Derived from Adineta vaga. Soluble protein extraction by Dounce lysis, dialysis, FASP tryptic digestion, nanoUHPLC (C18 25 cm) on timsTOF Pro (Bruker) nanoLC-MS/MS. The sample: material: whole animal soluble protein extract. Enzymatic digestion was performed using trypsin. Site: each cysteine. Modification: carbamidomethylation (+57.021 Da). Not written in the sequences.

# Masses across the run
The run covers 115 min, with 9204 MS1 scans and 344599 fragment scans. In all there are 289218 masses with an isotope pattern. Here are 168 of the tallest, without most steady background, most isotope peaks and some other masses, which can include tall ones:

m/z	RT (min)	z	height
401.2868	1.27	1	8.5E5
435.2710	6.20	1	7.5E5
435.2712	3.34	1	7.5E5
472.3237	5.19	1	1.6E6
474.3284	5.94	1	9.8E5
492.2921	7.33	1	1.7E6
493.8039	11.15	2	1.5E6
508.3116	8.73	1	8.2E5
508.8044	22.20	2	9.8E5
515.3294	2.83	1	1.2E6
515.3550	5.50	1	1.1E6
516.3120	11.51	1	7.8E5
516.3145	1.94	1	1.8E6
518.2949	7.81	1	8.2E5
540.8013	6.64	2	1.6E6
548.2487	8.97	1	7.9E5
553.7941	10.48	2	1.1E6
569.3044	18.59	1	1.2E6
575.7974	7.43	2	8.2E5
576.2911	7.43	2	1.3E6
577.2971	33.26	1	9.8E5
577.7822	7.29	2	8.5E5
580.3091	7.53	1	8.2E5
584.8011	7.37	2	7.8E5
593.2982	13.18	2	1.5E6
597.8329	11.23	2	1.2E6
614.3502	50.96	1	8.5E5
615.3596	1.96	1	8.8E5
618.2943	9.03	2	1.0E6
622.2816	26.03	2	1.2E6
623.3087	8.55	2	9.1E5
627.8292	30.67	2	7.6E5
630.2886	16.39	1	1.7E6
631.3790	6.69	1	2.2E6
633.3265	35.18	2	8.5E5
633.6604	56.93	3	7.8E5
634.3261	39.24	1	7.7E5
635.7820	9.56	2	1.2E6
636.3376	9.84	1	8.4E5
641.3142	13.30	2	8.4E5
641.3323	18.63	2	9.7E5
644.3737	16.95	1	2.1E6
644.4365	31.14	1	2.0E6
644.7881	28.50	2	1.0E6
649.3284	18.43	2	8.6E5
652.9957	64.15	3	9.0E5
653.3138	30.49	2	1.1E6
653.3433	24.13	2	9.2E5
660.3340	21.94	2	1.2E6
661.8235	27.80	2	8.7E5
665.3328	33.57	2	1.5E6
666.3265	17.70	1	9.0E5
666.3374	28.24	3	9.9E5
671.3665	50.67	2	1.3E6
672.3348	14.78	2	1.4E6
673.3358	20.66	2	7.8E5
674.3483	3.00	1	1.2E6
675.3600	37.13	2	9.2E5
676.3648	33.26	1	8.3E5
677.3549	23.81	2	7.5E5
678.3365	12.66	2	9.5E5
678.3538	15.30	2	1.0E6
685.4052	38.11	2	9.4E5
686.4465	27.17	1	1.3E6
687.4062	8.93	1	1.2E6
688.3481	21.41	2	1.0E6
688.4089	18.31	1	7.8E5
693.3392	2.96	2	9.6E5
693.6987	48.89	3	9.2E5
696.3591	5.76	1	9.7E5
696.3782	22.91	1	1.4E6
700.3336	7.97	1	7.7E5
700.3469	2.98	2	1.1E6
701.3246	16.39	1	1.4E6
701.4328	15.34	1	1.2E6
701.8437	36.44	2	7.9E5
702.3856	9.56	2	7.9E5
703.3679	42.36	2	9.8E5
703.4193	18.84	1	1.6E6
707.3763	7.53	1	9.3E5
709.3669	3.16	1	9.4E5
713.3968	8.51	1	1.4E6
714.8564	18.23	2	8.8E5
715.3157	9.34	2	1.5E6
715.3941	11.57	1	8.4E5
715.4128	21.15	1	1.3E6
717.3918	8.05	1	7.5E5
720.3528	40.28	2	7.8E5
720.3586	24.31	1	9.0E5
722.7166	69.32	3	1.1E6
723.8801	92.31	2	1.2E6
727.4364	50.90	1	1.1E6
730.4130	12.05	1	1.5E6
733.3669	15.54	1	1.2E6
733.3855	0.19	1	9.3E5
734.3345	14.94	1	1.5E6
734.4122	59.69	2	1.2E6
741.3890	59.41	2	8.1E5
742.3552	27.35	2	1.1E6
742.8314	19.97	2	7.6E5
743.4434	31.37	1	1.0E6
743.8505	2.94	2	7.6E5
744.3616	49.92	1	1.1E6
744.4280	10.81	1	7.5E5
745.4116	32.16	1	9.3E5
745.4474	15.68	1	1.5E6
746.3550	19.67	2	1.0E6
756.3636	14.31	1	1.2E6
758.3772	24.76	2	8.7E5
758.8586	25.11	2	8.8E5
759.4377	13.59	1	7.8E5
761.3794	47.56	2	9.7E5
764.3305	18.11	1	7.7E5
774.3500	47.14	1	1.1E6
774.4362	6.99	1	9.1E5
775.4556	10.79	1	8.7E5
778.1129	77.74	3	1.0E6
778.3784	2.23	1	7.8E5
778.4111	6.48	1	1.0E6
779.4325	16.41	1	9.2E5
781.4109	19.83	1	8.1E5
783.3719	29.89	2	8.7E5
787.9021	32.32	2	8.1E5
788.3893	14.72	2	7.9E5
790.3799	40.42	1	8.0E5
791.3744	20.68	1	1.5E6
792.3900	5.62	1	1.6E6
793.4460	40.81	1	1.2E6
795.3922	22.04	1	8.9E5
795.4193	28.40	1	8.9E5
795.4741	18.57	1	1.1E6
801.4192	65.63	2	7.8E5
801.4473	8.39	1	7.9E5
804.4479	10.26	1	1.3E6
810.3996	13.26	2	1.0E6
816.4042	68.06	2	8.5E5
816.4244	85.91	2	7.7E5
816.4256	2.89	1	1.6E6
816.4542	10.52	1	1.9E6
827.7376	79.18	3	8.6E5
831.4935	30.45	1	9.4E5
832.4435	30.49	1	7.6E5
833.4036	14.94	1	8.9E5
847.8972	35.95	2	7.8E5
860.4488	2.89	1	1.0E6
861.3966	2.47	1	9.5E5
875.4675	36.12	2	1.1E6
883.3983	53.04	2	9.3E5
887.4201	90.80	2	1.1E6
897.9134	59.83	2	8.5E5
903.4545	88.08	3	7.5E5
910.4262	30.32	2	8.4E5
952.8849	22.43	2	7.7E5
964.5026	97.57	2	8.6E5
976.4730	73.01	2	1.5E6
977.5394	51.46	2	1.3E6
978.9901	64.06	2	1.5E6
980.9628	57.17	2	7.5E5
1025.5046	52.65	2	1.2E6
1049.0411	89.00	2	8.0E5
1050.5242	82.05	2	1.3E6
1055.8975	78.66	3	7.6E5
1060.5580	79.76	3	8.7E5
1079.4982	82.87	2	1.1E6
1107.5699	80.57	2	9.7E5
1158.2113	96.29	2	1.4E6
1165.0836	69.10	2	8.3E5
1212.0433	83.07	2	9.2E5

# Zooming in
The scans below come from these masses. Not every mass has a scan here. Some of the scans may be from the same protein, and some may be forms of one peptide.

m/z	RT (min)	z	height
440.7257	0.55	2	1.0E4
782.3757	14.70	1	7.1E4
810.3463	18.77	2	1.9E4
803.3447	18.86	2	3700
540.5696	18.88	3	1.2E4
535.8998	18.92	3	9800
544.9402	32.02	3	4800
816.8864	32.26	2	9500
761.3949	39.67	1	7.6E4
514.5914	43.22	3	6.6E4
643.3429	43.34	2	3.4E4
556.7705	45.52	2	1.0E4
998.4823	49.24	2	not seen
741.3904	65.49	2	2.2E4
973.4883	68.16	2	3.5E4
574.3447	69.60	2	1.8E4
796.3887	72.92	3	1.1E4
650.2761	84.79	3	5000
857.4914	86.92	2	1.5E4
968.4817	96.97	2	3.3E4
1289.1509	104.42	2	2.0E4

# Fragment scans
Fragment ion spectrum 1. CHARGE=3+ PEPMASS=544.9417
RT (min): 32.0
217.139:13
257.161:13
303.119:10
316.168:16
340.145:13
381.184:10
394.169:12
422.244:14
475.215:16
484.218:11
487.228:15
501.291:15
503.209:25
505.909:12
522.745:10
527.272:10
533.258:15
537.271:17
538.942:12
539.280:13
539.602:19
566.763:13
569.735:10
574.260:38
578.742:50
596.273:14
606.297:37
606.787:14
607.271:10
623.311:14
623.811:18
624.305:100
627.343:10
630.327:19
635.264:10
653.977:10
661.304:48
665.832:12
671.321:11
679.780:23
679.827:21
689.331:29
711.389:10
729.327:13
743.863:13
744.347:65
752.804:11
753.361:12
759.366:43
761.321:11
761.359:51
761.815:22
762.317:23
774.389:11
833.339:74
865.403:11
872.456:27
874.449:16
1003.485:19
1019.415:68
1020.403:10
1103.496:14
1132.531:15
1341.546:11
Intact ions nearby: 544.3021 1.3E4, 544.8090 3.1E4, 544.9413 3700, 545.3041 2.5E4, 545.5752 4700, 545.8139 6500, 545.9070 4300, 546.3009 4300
Best candidate: KQMIEELHSDFQK
Probability: 0.75
Matched peaks: 624.305 = y5, 744.347 = y12-NH3++, 761.359 = y6, 759.366 = b6, 606.297 = b10++, 872.456 = b7, 679.827 = b11++, 630.327 = b5, 1003.485 = y8, 623.811 = y10++ iso1, 537.271 = y4, 874.449 = y7, 1132.531 = y9, 501.291 = b4, 623.311 = y10++, 422.244 = y3, 257.161 = b2, 743.863 = b12++, 566.763 = y9++, 539.280 = p-H2O+++ iso1, 538.942 = p-H2O+++, 671.321 = b11-NH3++, 607.271 = y5-NH3, 381.184 = y6++

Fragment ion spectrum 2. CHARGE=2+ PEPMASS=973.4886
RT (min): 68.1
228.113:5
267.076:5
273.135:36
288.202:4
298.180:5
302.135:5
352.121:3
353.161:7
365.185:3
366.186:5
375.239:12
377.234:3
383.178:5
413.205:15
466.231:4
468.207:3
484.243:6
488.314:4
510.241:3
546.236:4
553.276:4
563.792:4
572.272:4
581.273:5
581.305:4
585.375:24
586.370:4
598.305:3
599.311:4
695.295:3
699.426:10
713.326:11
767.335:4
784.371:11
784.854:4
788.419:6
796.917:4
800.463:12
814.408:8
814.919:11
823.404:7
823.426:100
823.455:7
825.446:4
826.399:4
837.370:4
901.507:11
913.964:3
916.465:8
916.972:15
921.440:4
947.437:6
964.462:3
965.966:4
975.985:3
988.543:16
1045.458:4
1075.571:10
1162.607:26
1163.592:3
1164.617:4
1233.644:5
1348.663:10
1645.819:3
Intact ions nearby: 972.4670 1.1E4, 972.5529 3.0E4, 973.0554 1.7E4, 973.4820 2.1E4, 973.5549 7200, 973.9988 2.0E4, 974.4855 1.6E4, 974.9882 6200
Best candidate: NWPSLDASSSTTNPISIR
Probability: 0.99
From: Exportin-2 (JYZ213_LOCUS5114, A0A813SC83, Adineta steineri)
Matched peaks: 823.426 = y16++, 273.135 = a2, 1162.607 = y11, 585.375 = y5, 988.543 = y9, 413.205 = internal PSLD, 916.972 = y17++ iso1, 375.239 = y3, 800.463 = y7, 713.326 = b6, 901.507 = y8, 784.371 = b7, 814.919 = y16-NH3++, 1348.663 = y13, 699.426 = y6, 1075.571 = y10, 916.465 = y17++, 814.408 = y16-H2O++, 484.243 = internal PSLDA, 581.273 = b5-NH3, 1233.644 = y12, 767.335 = b7-NH3, 288.202 = y2, 488.314 = y4, 1045.458 = b10, 964.462 = p-H2O++, 598.305 = b5, 1645.819 = y16

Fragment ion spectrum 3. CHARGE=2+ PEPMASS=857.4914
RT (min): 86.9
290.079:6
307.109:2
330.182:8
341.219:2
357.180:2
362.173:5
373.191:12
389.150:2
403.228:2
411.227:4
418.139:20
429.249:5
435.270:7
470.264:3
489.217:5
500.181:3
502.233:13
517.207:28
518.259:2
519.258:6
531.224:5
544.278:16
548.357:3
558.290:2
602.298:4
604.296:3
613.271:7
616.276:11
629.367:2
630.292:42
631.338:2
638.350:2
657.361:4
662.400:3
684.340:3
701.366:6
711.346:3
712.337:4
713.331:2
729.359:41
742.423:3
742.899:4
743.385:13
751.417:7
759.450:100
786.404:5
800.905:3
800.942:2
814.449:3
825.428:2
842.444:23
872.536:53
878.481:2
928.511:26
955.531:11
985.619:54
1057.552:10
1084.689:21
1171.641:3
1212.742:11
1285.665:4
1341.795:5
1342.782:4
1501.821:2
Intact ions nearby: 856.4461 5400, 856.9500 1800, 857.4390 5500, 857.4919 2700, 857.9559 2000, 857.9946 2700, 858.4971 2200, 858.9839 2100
Best candidate: IVCEQVILPNLFLR
Probability: 0.99
From: Exportin-2 (JYZ213_LOCUS5114, A0A813SC83, Adineta steineri)
Matched peaks: 759.450 = y6, 985.619 = y8, 872.536 = y7, 630.292 = b5, 729.359 = b6, 517.207 = internal VCEQ, 842.444 = b7, 1084.689 = y9, 418.139 = internal CEQ, 502.233 = b4, 373.191 = b3, 1212.742 = y10, 955.531 = b8, 751.417 = y12++, 435.270 = y3, 613.271 = b5-NH3, 290.079 = internal CE, 701.366 = a6, 1341.795 = y11, 602.298 = a5, 742.899 = y12-NH3++, 712.337 = b6-NH3, 742.423 = y6-NH3, 470.264 = internal EQVI, 662.400 = y5, 711.346 = b6-H2O, 548.357 = y4, 814.449 = a7, 825.428 = b7-NH3, 389.150 = internal VCE, 357.180 = internal EQV, 1501.821 = y12, 341.219 = internal QVI, 800.942 = y13++

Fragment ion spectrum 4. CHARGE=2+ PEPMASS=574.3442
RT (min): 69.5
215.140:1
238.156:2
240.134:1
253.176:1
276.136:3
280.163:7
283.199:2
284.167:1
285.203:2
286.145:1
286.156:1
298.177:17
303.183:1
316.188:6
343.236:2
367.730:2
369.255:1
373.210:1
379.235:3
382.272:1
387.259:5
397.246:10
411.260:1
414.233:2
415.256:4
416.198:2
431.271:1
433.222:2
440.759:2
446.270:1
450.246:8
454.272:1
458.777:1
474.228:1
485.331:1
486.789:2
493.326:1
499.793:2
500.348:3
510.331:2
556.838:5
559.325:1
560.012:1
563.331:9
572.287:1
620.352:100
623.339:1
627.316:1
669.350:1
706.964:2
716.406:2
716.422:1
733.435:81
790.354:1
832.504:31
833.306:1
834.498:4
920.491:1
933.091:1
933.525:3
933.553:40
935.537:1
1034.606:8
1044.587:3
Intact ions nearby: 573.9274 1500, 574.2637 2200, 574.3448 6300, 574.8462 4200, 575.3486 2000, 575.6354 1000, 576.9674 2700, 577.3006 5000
Best candidate: LTTVLGIFQR
Probability: 0.50
Next best: ITTVLGIFQR (0.50)
From: Exportin-2 (JYZ213_LOCUS5114, A0A813SC83, Adineta steineri)
Matched peaks under the best match: 620.352 = y5, 733.435 = y6, 933.553 = y8, 832.504 = y7, 298.177 = b3-H2O, 397.246 = b4-H2O, 563.331 = y4, 450.246 = y3, 1034.606 = y9, 316.188 = b3, 387.259 = a4, 415.256 = b4, 276.136 = internal FQ, 433.222 = y3-NH3, 716.406 = y6-NH3, 510.331 = b5-H2O, 215.140 = b2

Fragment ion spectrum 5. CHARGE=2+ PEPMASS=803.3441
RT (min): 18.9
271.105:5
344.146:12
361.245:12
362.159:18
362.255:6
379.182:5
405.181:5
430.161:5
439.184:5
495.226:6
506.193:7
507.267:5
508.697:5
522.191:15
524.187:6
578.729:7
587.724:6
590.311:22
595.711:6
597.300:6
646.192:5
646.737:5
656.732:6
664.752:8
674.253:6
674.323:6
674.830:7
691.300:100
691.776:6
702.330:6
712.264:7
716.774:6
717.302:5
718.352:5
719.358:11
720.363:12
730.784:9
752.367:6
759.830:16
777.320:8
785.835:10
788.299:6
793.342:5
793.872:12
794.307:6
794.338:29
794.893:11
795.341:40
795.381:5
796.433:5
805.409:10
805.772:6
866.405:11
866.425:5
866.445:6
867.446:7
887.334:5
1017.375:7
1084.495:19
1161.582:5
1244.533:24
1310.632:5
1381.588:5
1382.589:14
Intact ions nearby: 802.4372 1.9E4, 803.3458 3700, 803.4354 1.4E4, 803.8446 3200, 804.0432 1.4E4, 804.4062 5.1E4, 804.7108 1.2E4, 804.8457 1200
Best candidate: SHHCSMFEGGDTLK
Probability: 0.99
From: Exportin-2 (JYZ213_LOCUS5114, A0A813SC83, Adineta steineri)
Matched peaks: 691.300 = y12++, 794.338 = p-H2O++, 1244.533 = y11, 590.311 = y6, 1084.495 = y10, 362.159 = b3, 759.830 = y13++, 522.191 = b4, 344.146 = b3-H2O, 361.245 = y3, 719.358 = y7, 664.752 = b12-H2O++, 702.330 = y7-NH3, 866.425 = y8, 508.697 = b8++, 1381.588 = y12, 887.334 = b7

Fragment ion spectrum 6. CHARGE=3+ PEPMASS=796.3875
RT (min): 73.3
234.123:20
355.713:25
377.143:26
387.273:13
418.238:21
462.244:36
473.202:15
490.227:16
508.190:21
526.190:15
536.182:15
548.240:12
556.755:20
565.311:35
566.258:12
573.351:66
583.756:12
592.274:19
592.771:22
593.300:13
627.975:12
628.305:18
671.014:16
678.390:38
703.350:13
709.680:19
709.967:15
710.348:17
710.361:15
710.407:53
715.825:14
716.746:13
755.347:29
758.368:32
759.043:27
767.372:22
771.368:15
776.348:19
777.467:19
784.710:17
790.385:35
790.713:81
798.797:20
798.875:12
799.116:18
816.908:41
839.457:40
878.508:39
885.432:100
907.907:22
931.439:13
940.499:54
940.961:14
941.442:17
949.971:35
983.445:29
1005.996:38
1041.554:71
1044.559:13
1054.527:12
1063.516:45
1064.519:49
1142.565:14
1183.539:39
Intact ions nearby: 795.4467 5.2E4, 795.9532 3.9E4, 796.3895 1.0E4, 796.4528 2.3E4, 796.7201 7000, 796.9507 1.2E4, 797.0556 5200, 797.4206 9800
Best candidate: NFDLQHVEEAYTTEHWIVR
Probability: 0.99
From: dolichyl-diphosphooligosaccharide--protein glycotransferase (EDS130_LOCUS14658, A0A814GHQ3, Adineta ricciae)
Matched peaks: 885.432 = y14++, 790.713 = p-NH3+++, 1041.554 = y8, 573.351 = y4, 940.499 = y7, 710.407 = y5, 1063.516 = y17++, 816.908 = y13++, 839.457 = y6, 1183.539 = b10, 1005.996 = y16++, 462.244 = y7-NH3++, 790.385 = p-H2O+++, 758.368 = y12-H2O++, 755.347 = b6, 983.445 = b8, 377.143 = b3, 355.713 = y5++, 907.907 = b15++, 592.771 = b10++ iso1, 767.372 = y12++, 234.123 = a2, 556.755 = b9++, 592.274 = b10++, 490.227 = b4, 473.202 = b4-NH3, 940.961 = y15-NH3++, 715.825 = b12-NH3++, 387.273 = y3, 1054.527 = y17-H2O++, 583.756 = b10-NH3++, 548.240 = b9-NH3++

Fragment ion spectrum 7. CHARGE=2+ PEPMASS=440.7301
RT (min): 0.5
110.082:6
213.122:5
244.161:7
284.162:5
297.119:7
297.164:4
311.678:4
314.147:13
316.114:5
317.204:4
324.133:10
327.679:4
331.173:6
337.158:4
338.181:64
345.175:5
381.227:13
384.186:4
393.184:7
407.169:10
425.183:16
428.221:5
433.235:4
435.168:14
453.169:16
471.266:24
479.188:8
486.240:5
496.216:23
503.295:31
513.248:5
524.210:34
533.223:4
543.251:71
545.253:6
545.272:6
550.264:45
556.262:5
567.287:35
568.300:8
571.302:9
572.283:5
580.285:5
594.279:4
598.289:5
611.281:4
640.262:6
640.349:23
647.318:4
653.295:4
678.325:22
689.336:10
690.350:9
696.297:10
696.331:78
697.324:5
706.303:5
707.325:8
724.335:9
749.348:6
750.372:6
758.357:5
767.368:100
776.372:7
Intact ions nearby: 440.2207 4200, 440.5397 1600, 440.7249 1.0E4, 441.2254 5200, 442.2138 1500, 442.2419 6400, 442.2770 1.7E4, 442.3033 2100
Best candidate: IAEGEHPK
Probability: 0.65
From: dolichyl-diphosphooligosaccharide--protein glycotransferase (EDS130_LOCUS14658, A0A814GHQ3, Adineta ricciae), if the peptide is right
Matched peaks: 767.368 = y7, 696.331 = y6, 550.264 = y5-NH3, 567.287 = y5, 678.325 = y6-H2O, 453.169 = internal EGEH, 381.227 = y3, 244.161 = y2, 749.348 = y7-H2O, 316.114 = internal EGE, 384.186 = y7++

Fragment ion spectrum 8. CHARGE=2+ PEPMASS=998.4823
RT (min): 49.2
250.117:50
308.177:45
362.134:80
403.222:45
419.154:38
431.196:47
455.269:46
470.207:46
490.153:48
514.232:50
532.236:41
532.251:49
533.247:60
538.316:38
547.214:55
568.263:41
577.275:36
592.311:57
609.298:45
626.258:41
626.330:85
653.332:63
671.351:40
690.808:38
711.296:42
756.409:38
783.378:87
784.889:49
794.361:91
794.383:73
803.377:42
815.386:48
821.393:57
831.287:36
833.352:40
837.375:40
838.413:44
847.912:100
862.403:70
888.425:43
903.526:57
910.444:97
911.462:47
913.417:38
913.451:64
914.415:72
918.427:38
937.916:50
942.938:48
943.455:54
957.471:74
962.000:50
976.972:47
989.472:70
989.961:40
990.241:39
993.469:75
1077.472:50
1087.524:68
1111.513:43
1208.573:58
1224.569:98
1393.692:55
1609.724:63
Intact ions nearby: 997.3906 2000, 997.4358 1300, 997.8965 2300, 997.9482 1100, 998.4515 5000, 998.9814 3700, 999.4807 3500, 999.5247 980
Best candidate: none found

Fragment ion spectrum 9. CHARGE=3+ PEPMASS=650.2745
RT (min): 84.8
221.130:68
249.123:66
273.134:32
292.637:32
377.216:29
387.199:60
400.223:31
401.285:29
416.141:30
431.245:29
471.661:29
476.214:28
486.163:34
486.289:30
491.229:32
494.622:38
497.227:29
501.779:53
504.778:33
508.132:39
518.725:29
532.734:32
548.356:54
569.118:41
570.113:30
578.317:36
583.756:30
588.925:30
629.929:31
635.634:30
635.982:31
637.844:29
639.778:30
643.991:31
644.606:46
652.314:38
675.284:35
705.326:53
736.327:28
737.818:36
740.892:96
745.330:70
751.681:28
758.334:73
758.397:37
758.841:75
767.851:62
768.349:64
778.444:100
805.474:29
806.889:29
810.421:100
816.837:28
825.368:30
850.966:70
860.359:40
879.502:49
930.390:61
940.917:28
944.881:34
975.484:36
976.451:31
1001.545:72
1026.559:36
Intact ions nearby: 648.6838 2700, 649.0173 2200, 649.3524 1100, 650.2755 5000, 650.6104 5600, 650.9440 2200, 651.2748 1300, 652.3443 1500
Best candidate: unknown

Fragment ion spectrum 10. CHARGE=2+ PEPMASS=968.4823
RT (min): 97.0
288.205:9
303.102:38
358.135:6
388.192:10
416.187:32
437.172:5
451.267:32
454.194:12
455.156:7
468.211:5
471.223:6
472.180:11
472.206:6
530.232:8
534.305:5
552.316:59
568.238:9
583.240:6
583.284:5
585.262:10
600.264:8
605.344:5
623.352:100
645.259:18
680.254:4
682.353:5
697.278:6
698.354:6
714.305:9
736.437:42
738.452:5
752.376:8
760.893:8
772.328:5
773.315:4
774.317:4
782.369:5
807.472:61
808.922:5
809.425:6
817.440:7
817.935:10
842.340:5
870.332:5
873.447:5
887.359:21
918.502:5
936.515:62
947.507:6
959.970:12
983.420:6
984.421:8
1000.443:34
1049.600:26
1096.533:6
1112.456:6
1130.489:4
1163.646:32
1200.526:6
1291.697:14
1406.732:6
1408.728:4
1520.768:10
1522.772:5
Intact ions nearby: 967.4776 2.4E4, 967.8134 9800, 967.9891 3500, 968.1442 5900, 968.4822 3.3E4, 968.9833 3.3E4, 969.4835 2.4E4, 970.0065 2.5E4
Best candidate: [+42.0106]-MEINDQNLEALATYLR
Probability: 0.99
From: Exportin-2 (JYZ213_LOCUS5114, A0A813SC83, Adineta steineri)
Matched peaks: 623.352 = y5, 936.515 = y8, 807.472 = y7, 552.316 = y4, 736.437 = y6, 303.102 = b2, 1000.443 = b8, 416.187 = b3, 1163.646 = y10, 451.267 = y3, 1049.600 = y9, 887.359 = b7, 645.259 = b5, 1291.697 = y11, 959.970 = p-NH3++, 472.180 = internal NDQN, 817.935 = y14++ iso1, 388.192 = a3, 1520.768 = y13, 288.205 = y2, 752.376 = y13-NH3++, 760.893 = y13++, 530.232 = b4, 817.440 = y14++, 472.206 = internal EIND, 983.420 = b8-NH3, 471.223 = internal INDQ, 1406.732 = y12, 1200.526 = b10, 358.135 = internal NDQ, 809.425 = y14-NH3++ iso1, 1112.456 = b9-NH3, 870.332 = b7-NH3, 534.305 = y4-H2O, 808.922 = y14-NH3++, 918.502 = y8-H2O, 605.344 = y5-H2O, 873.447 = y15-NH3++, 773.315 = b6

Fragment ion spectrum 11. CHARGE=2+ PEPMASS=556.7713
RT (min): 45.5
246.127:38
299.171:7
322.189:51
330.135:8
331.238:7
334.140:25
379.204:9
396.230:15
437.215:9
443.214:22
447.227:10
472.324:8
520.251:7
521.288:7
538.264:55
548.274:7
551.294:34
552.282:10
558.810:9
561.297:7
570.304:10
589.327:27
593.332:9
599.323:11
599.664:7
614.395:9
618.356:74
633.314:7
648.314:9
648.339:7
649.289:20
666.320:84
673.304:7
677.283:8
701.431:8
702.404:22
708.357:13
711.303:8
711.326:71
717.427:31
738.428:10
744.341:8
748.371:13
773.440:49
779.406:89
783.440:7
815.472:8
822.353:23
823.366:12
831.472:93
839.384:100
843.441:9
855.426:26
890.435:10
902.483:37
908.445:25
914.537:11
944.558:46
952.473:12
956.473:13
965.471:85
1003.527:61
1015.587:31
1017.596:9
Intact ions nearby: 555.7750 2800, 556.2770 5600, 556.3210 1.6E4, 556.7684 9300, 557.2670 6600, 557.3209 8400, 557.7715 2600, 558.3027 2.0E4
Best candidate: FGELQTDFR
Probability: 0.99
From: dolichyl-diphosphooligosaccharide--protein glycotransferase (EDS130_LOCUS14658, A0A814GHQ3, Adineta ricciae)
Matched peaks: 779.406 = y6, 965.471 = y8, 666.320 = y5, 538.264 = y4, 322.189 = y2, 334.140 = b3, 908.445 = y7, 649.289 = y5-NH3, 890.435 = y7-H2O, 447.227 = b4, 648.314 = y5-H2O, 437.215 = y3, 520.251 = y4-H2O

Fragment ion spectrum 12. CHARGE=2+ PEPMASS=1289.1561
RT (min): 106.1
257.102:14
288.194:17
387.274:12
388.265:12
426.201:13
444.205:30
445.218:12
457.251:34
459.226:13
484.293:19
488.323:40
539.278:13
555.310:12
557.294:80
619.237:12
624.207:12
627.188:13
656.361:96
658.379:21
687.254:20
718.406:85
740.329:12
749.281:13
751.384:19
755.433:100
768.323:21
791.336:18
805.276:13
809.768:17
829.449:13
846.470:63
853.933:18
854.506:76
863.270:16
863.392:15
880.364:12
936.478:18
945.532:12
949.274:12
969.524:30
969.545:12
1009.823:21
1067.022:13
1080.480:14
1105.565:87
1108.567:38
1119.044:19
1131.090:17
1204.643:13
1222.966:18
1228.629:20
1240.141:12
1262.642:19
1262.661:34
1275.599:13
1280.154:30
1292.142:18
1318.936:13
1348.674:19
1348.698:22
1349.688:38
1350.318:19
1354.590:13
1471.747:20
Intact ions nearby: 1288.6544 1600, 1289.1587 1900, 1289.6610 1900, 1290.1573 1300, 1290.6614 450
Best candidate: none found

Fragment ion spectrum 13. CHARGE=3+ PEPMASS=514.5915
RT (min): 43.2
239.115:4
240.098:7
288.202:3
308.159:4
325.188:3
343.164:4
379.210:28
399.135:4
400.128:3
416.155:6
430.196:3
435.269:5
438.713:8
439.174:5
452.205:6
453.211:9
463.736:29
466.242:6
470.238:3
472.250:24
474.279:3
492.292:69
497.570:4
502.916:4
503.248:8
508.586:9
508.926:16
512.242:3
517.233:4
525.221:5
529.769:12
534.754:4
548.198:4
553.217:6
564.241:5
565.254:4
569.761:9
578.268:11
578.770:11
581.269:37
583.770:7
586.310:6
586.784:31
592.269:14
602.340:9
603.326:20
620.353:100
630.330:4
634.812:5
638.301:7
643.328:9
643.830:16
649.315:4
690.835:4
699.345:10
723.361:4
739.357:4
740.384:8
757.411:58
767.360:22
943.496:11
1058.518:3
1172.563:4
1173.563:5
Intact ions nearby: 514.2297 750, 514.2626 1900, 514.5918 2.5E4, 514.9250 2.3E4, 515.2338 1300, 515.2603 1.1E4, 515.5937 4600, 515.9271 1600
Best candidate: unknown

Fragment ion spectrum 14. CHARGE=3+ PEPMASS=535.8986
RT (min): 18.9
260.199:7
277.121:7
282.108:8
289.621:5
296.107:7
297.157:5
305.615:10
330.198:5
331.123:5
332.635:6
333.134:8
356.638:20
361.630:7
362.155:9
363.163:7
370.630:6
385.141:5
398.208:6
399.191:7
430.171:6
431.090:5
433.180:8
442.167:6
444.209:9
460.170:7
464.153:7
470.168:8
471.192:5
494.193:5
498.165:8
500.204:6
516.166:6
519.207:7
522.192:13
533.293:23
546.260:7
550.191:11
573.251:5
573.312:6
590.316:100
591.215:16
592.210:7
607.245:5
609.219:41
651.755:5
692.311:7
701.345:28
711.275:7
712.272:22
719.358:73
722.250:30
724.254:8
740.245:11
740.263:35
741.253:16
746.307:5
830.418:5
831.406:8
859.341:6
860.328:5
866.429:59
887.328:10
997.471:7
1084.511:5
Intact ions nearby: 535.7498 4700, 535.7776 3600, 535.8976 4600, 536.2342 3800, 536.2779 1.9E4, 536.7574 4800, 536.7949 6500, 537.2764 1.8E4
Same neutral mass as scan 5, in a different charge state and at about the same time. Shared peaks include that scan's b3, b4, b7, y6, y7, y8 and y10.
Best candidate: SHHCSMFEGGDTLK
Probability: 0.99
From: Exportin-2 (JYZ213_LOCUS5114, A0A813SC83, Adineta steineri)
Matched peaks: 590.316 = y6, 719.358 = y7, 866.429 = y8, 609.219 = b5, 740.263 = b6, 722.250 = b6-H2O, 701.345 = y7-H2O, 533.293 = y5, 712.272 = a6, 591.215 = b5-H2O, 522.192 = b4, 887.328 = b7, 362.155 = b3, 296.107 = b5-H2O++, 260.199 = y2, 277.121 = internal FE, 361.630 = b6-H2O++, 997.471 = y9, 859.341 = a7, 370.630 = b6++, 331.123 = internal GGDT, 494.193 = a4, 1084.511 = y10

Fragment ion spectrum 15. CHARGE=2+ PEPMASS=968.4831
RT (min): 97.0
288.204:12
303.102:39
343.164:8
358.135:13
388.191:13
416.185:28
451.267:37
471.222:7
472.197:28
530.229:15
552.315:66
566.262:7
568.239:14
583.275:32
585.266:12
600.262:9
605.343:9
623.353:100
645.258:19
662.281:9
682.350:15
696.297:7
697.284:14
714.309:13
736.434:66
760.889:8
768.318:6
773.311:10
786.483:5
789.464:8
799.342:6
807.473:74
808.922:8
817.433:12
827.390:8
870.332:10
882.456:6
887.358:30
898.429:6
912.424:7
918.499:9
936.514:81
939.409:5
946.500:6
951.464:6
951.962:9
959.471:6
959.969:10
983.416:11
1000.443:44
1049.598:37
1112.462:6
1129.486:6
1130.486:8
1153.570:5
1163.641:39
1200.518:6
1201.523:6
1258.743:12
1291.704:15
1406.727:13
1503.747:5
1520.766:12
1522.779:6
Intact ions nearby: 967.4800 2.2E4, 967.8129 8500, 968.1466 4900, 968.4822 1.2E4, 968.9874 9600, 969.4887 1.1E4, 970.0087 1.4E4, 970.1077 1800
Same precursor as scan 10 and at about the same time. Shared peaks include scan 10's y8, y9, y10, y11, y12, y13, y13++ and y14++.
Best candidate: [+42.0106]-MEINDQNLEALATYLR
Probability: 0.99
From: Exportin-2 (JYZ213_LOCUS5114, A0A813SC83, Adineta steineri)
Matched peaks: 623.353 = y5, 936.514 = y8, 807.473 = y7, 552.315 = y4, 736.434 = y6, 1000.443 = b8, 1163.641 = y10, 303.102 = b2, 451.267 = y3, 1049.598 = y9, 887.358 = b7, 416.185 = b3, 645.258 = b5, 530.229 = b4, 1291.704 = y11, 388.191 = a3, 1406.727 = y12, 358.135 = internal NDQ, 288.204 = y2, 1520.766 = y13, 817.433 = y14++, 983.416 = b8-NH3, 870.332 = b7-NH3, 773.311 = b6, 959.969 = p-NH3++, 918.499 = y8-H2O, 605.343 = y5-H2O, 343.164 = internal IND, 808.922 = y14-NH3++, 760.889 = y13++, 1130.486 = b9 iso1, 789.464 = y7-H2O, 471.222 = internal INDQ, 1129.486 = b9, 1201.523 = b10 iso1, 1200.518 = b10, 1112.462 = b9-NH3, 959.471 = p-H2O++, 1503.747 = y13-NH3

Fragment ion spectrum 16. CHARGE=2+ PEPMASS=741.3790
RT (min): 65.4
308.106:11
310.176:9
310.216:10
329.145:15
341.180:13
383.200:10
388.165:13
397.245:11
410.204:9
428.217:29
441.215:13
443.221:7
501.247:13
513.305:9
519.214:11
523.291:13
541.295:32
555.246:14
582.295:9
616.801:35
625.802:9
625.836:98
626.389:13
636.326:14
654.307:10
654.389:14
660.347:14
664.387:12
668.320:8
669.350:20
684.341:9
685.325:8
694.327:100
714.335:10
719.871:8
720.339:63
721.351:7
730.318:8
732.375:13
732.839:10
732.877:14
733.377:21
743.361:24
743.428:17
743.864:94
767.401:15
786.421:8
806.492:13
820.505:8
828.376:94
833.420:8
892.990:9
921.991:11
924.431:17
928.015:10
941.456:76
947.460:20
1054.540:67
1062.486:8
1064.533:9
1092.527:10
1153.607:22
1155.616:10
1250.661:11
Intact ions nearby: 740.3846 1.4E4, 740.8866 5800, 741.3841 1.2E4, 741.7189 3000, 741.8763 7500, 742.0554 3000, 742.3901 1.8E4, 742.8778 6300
Best candidate: SGSPVLLNCLMYK
Probability: 0.99
From: dolichyl-diphosphooligosaccharide--protein glycotransferase (EDS130_LOCUS14658, A0A814GHQ3, Adineta ricciae)
Matched peaks: 625.836 = y10++, 828.376 = y6, 941.456 = y7, 1054.540 = y8, 541.295 = b6, 428.217 = b5, 1153.607 = y9, 733.377 = p-H2O++ iso2, 669.350 = y11++, 924.431 = y7-NH3, 329.145 = b4, 732.877 = p-H2O++ iso1, 660.347 = y11-H2O++, 654.389 = b7, 388.165 = internal LNC, 341.180 = internal GSPV, 626.389 = a7, 441.215 = y3, 523.291 = b6-H2O, 501.247 = internal LLNC, 732.375 = p-H2O++, 397.245 = internal SPVL, 1250.661 = y10, 714.335 = y5, 513.305 = a6, 410.204 = b5-H2O, 310.176 = y2

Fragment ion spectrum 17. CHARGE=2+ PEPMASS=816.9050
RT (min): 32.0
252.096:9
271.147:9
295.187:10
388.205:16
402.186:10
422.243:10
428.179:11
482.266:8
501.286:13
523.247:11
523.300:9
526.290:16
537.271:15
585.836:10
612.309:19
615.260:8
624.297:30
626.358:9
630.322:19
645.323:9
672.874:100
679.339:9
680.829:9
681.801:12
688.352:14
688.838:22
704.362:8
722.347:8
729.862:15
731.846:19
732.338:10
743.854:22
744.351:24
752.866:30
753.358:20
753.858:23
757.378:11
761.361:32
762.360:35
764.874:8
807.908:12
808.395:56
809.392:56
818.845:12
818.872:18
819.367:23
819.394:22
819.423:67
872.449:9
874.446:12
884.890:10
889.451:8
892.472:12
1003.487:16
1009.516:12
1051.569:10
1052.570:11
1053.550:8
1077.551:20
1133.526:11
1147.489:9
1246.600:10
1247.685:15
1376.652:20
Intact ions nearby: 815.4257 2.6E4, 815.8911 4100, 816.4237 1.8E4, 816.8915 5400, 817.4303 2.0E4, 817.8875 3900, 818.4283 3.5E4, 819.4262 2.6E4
Best candidate: KQMIEELHSDFQK
Probability: 0.75
Matched peaks: 808.395 = p-NH3++, 761.361 = y6, 752.866 = y12++, 624.297 = y5, 744.351 = y12-NH3++, 743.854 = b12++, 688.838 = y11++, 1376.652 = y11, 612.309 = b5-H2O, 630.322 = b5, 1003.487 = y8, 388.205 = b3, 537.271 = y4, 501.286 = b4, 807.908 = p-H2O++, 1009.516 = b8, 874.446 = y7, 422.243 = y3, 872.449 = b7

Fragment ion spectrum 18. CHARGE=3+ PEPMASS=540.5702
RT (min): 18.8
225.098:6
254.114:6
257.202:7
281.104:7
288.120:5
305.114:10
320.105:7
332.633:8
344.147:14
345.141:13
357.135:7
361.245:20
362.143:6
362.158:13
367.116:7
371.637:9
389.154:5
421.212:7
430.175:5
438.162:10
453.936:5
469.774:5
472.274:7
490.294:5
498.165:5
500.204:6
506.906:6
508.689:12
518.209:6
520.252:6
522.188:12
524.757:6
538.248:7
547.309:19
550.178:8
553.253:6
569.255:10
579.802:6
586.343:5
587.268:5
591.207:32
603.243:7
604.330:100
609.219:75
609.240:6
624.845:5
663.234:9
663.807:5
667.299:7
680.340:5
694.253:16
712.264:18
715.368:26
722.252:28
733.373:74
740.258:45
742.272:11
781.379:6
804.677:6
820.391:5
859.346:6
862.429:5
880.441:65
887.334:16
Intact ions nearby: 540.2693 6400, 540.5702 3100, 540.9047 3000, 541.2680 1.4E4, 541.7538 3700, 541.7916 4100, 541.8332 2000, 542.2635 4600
Best candidate: unknown

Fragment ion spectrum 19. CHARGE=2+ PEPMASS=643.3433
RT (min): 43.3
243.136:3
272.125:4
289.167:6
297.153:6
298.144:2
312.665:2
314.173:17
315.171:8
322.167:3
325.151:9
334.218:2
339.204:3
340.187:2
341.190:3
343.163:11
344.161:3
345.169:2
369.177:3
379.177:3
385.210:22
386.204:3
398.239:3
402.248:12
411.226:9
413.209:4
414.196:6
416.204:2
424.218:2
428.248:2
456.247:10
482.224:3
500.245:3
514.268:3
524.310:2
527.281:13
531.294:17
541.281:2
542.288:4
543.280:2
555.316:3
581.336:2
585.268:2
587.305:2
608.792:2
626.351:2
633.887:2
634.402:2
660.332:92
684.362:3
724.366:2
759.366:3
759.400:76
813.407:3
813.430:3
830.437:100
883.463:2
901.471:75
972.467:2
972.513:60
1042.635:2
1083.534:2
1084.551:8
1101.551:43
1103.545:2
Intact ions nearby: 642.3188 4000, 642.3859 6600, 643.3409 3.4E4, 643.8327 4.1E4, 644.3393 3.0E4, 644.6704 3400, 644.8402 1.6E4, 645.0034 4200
Best candidate: no confident match

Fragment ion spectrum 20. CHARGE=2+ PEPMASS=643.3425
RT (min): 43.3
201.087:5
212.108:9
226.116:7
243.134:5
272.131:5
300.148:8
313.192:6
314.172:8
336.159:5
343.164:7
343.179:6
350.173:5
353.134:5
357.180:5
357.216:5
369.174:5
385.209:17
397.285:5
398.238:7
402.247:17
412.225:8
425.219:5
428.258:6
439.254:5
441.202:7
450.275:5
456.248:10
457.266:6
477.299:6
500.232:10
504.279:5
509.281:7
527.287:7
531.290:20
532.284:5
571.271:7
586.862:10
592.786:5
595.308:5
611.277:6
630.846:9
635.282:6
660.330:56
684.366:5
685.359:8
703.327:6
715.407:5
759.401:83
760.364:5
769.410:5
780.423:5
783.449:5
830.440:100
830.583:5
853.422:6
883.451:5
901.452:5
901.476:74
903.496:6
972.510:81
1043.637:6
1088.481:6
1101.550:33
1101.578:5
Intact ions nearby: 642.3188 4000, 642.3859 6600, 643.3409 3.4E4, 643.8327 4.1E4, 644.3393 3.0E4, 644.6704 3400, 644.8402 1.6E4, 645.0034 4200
Best candidate: unidentified

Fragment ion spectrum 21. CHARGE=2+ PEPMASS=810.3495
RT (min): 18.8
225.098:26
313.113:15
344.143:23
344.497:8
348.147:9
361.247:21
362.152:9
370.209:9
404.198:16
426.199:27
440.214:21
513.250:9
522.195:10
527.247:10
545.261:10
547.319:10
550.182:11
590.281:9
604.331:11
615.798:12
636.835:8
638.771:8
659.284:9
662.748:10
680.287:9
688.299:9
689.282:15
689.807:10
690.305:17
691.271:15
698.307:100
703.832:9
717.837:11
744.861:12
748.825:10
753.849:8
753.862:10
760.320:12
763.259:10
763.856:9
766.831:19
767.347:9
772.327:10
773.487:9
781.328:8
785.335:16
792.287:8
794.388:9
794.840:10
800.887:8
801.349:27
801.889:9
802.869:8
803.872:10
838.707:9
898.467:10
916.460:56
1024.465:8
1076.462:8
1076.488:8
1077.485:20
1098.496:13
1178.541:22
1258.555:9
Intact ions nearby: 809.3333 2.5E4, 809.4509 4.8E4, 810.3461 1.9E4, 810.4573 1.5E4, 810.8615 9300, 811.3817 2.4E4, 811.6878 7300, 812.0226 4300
Best candidate: no peptide assigned

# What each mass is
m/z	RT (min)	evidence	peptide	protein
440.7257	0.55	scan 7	IAEGEHPK (uncertain)	dolichyl-diphosphooligosaccharide--protein glycotransferase (A0A814GHQ3), if the peptide is right
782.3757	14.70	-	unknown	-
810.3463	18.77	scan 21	unknown	-
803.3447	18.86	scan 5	SHHCSMFEGGDTLK	Exportin-2 (A0A813SC83)
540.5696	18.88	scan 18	unknown	-
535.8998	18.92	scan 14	SHHCSMFEGGDTLK	Exportin-2 (A0A813SC83)
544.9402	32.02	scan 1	KQMIEELHSDFQK (uncertain)	-
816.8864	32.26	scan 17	KQMIEELHSDFQK (uncertain)	-
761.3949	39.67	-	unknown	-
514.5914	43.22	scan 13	unknown	-
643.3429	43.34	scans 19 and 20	unknown	-
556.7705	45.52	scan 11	FGELQTDFR	dolichyl-diphosphooligosaccharide--protein glycotransferase (A0A814GHQ3)
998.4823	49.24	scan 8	unknown	-
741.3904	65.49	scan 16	SGSPVLLNCLMYK	dolichyl-diphosphooligosaccharide--protein glycotransferase (A0A814GHQ3)
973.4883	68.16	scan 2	NWPSLDASSSTTNPISIR	Exportin-2 (A0A813SC83)
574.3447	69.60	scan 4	LTTVLGIFQR (I or L uncertain)	Exportin-2 (A0A813SC83)
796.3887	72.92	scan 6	NFDLQHVEEAYTTEHWIVR	dolichyl-diphosphooligosaccharide--protein glycotransferase (A0A814GHQ3)
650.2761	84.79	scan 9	unknown	-
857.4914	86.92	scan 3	IVCEQVILPNLFLR	Exportin-2 (A0A813SC83)
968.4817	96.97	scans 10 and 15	[+42.0106]-MEINDQNLEALATYLR	Exportin-2 (A0A813SC83)
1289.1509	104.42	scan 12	unknown	-

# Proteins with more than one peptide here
- Scans 2, 3, 4, 5, 10, 14 and 15: 5 peptides of Exportin-2 (JYZ213_LOCUS5114, A0A813SC83, Adineta steineri). These scans cover residues 1-16, 74-91, 409-436 and 810-819 of its 1064 residues.
- Scans 6, 11 and 16: 3 peptides of dolichyl-diphosphooligosaccharide--protein glycotransferase (EDS130_LOCUS14658, A0A814GHQ3, Adineta ricciae). These scans cover residues 711-723, 729-737 and 754-772 of its 832 residues. Scan 7 may belong here too.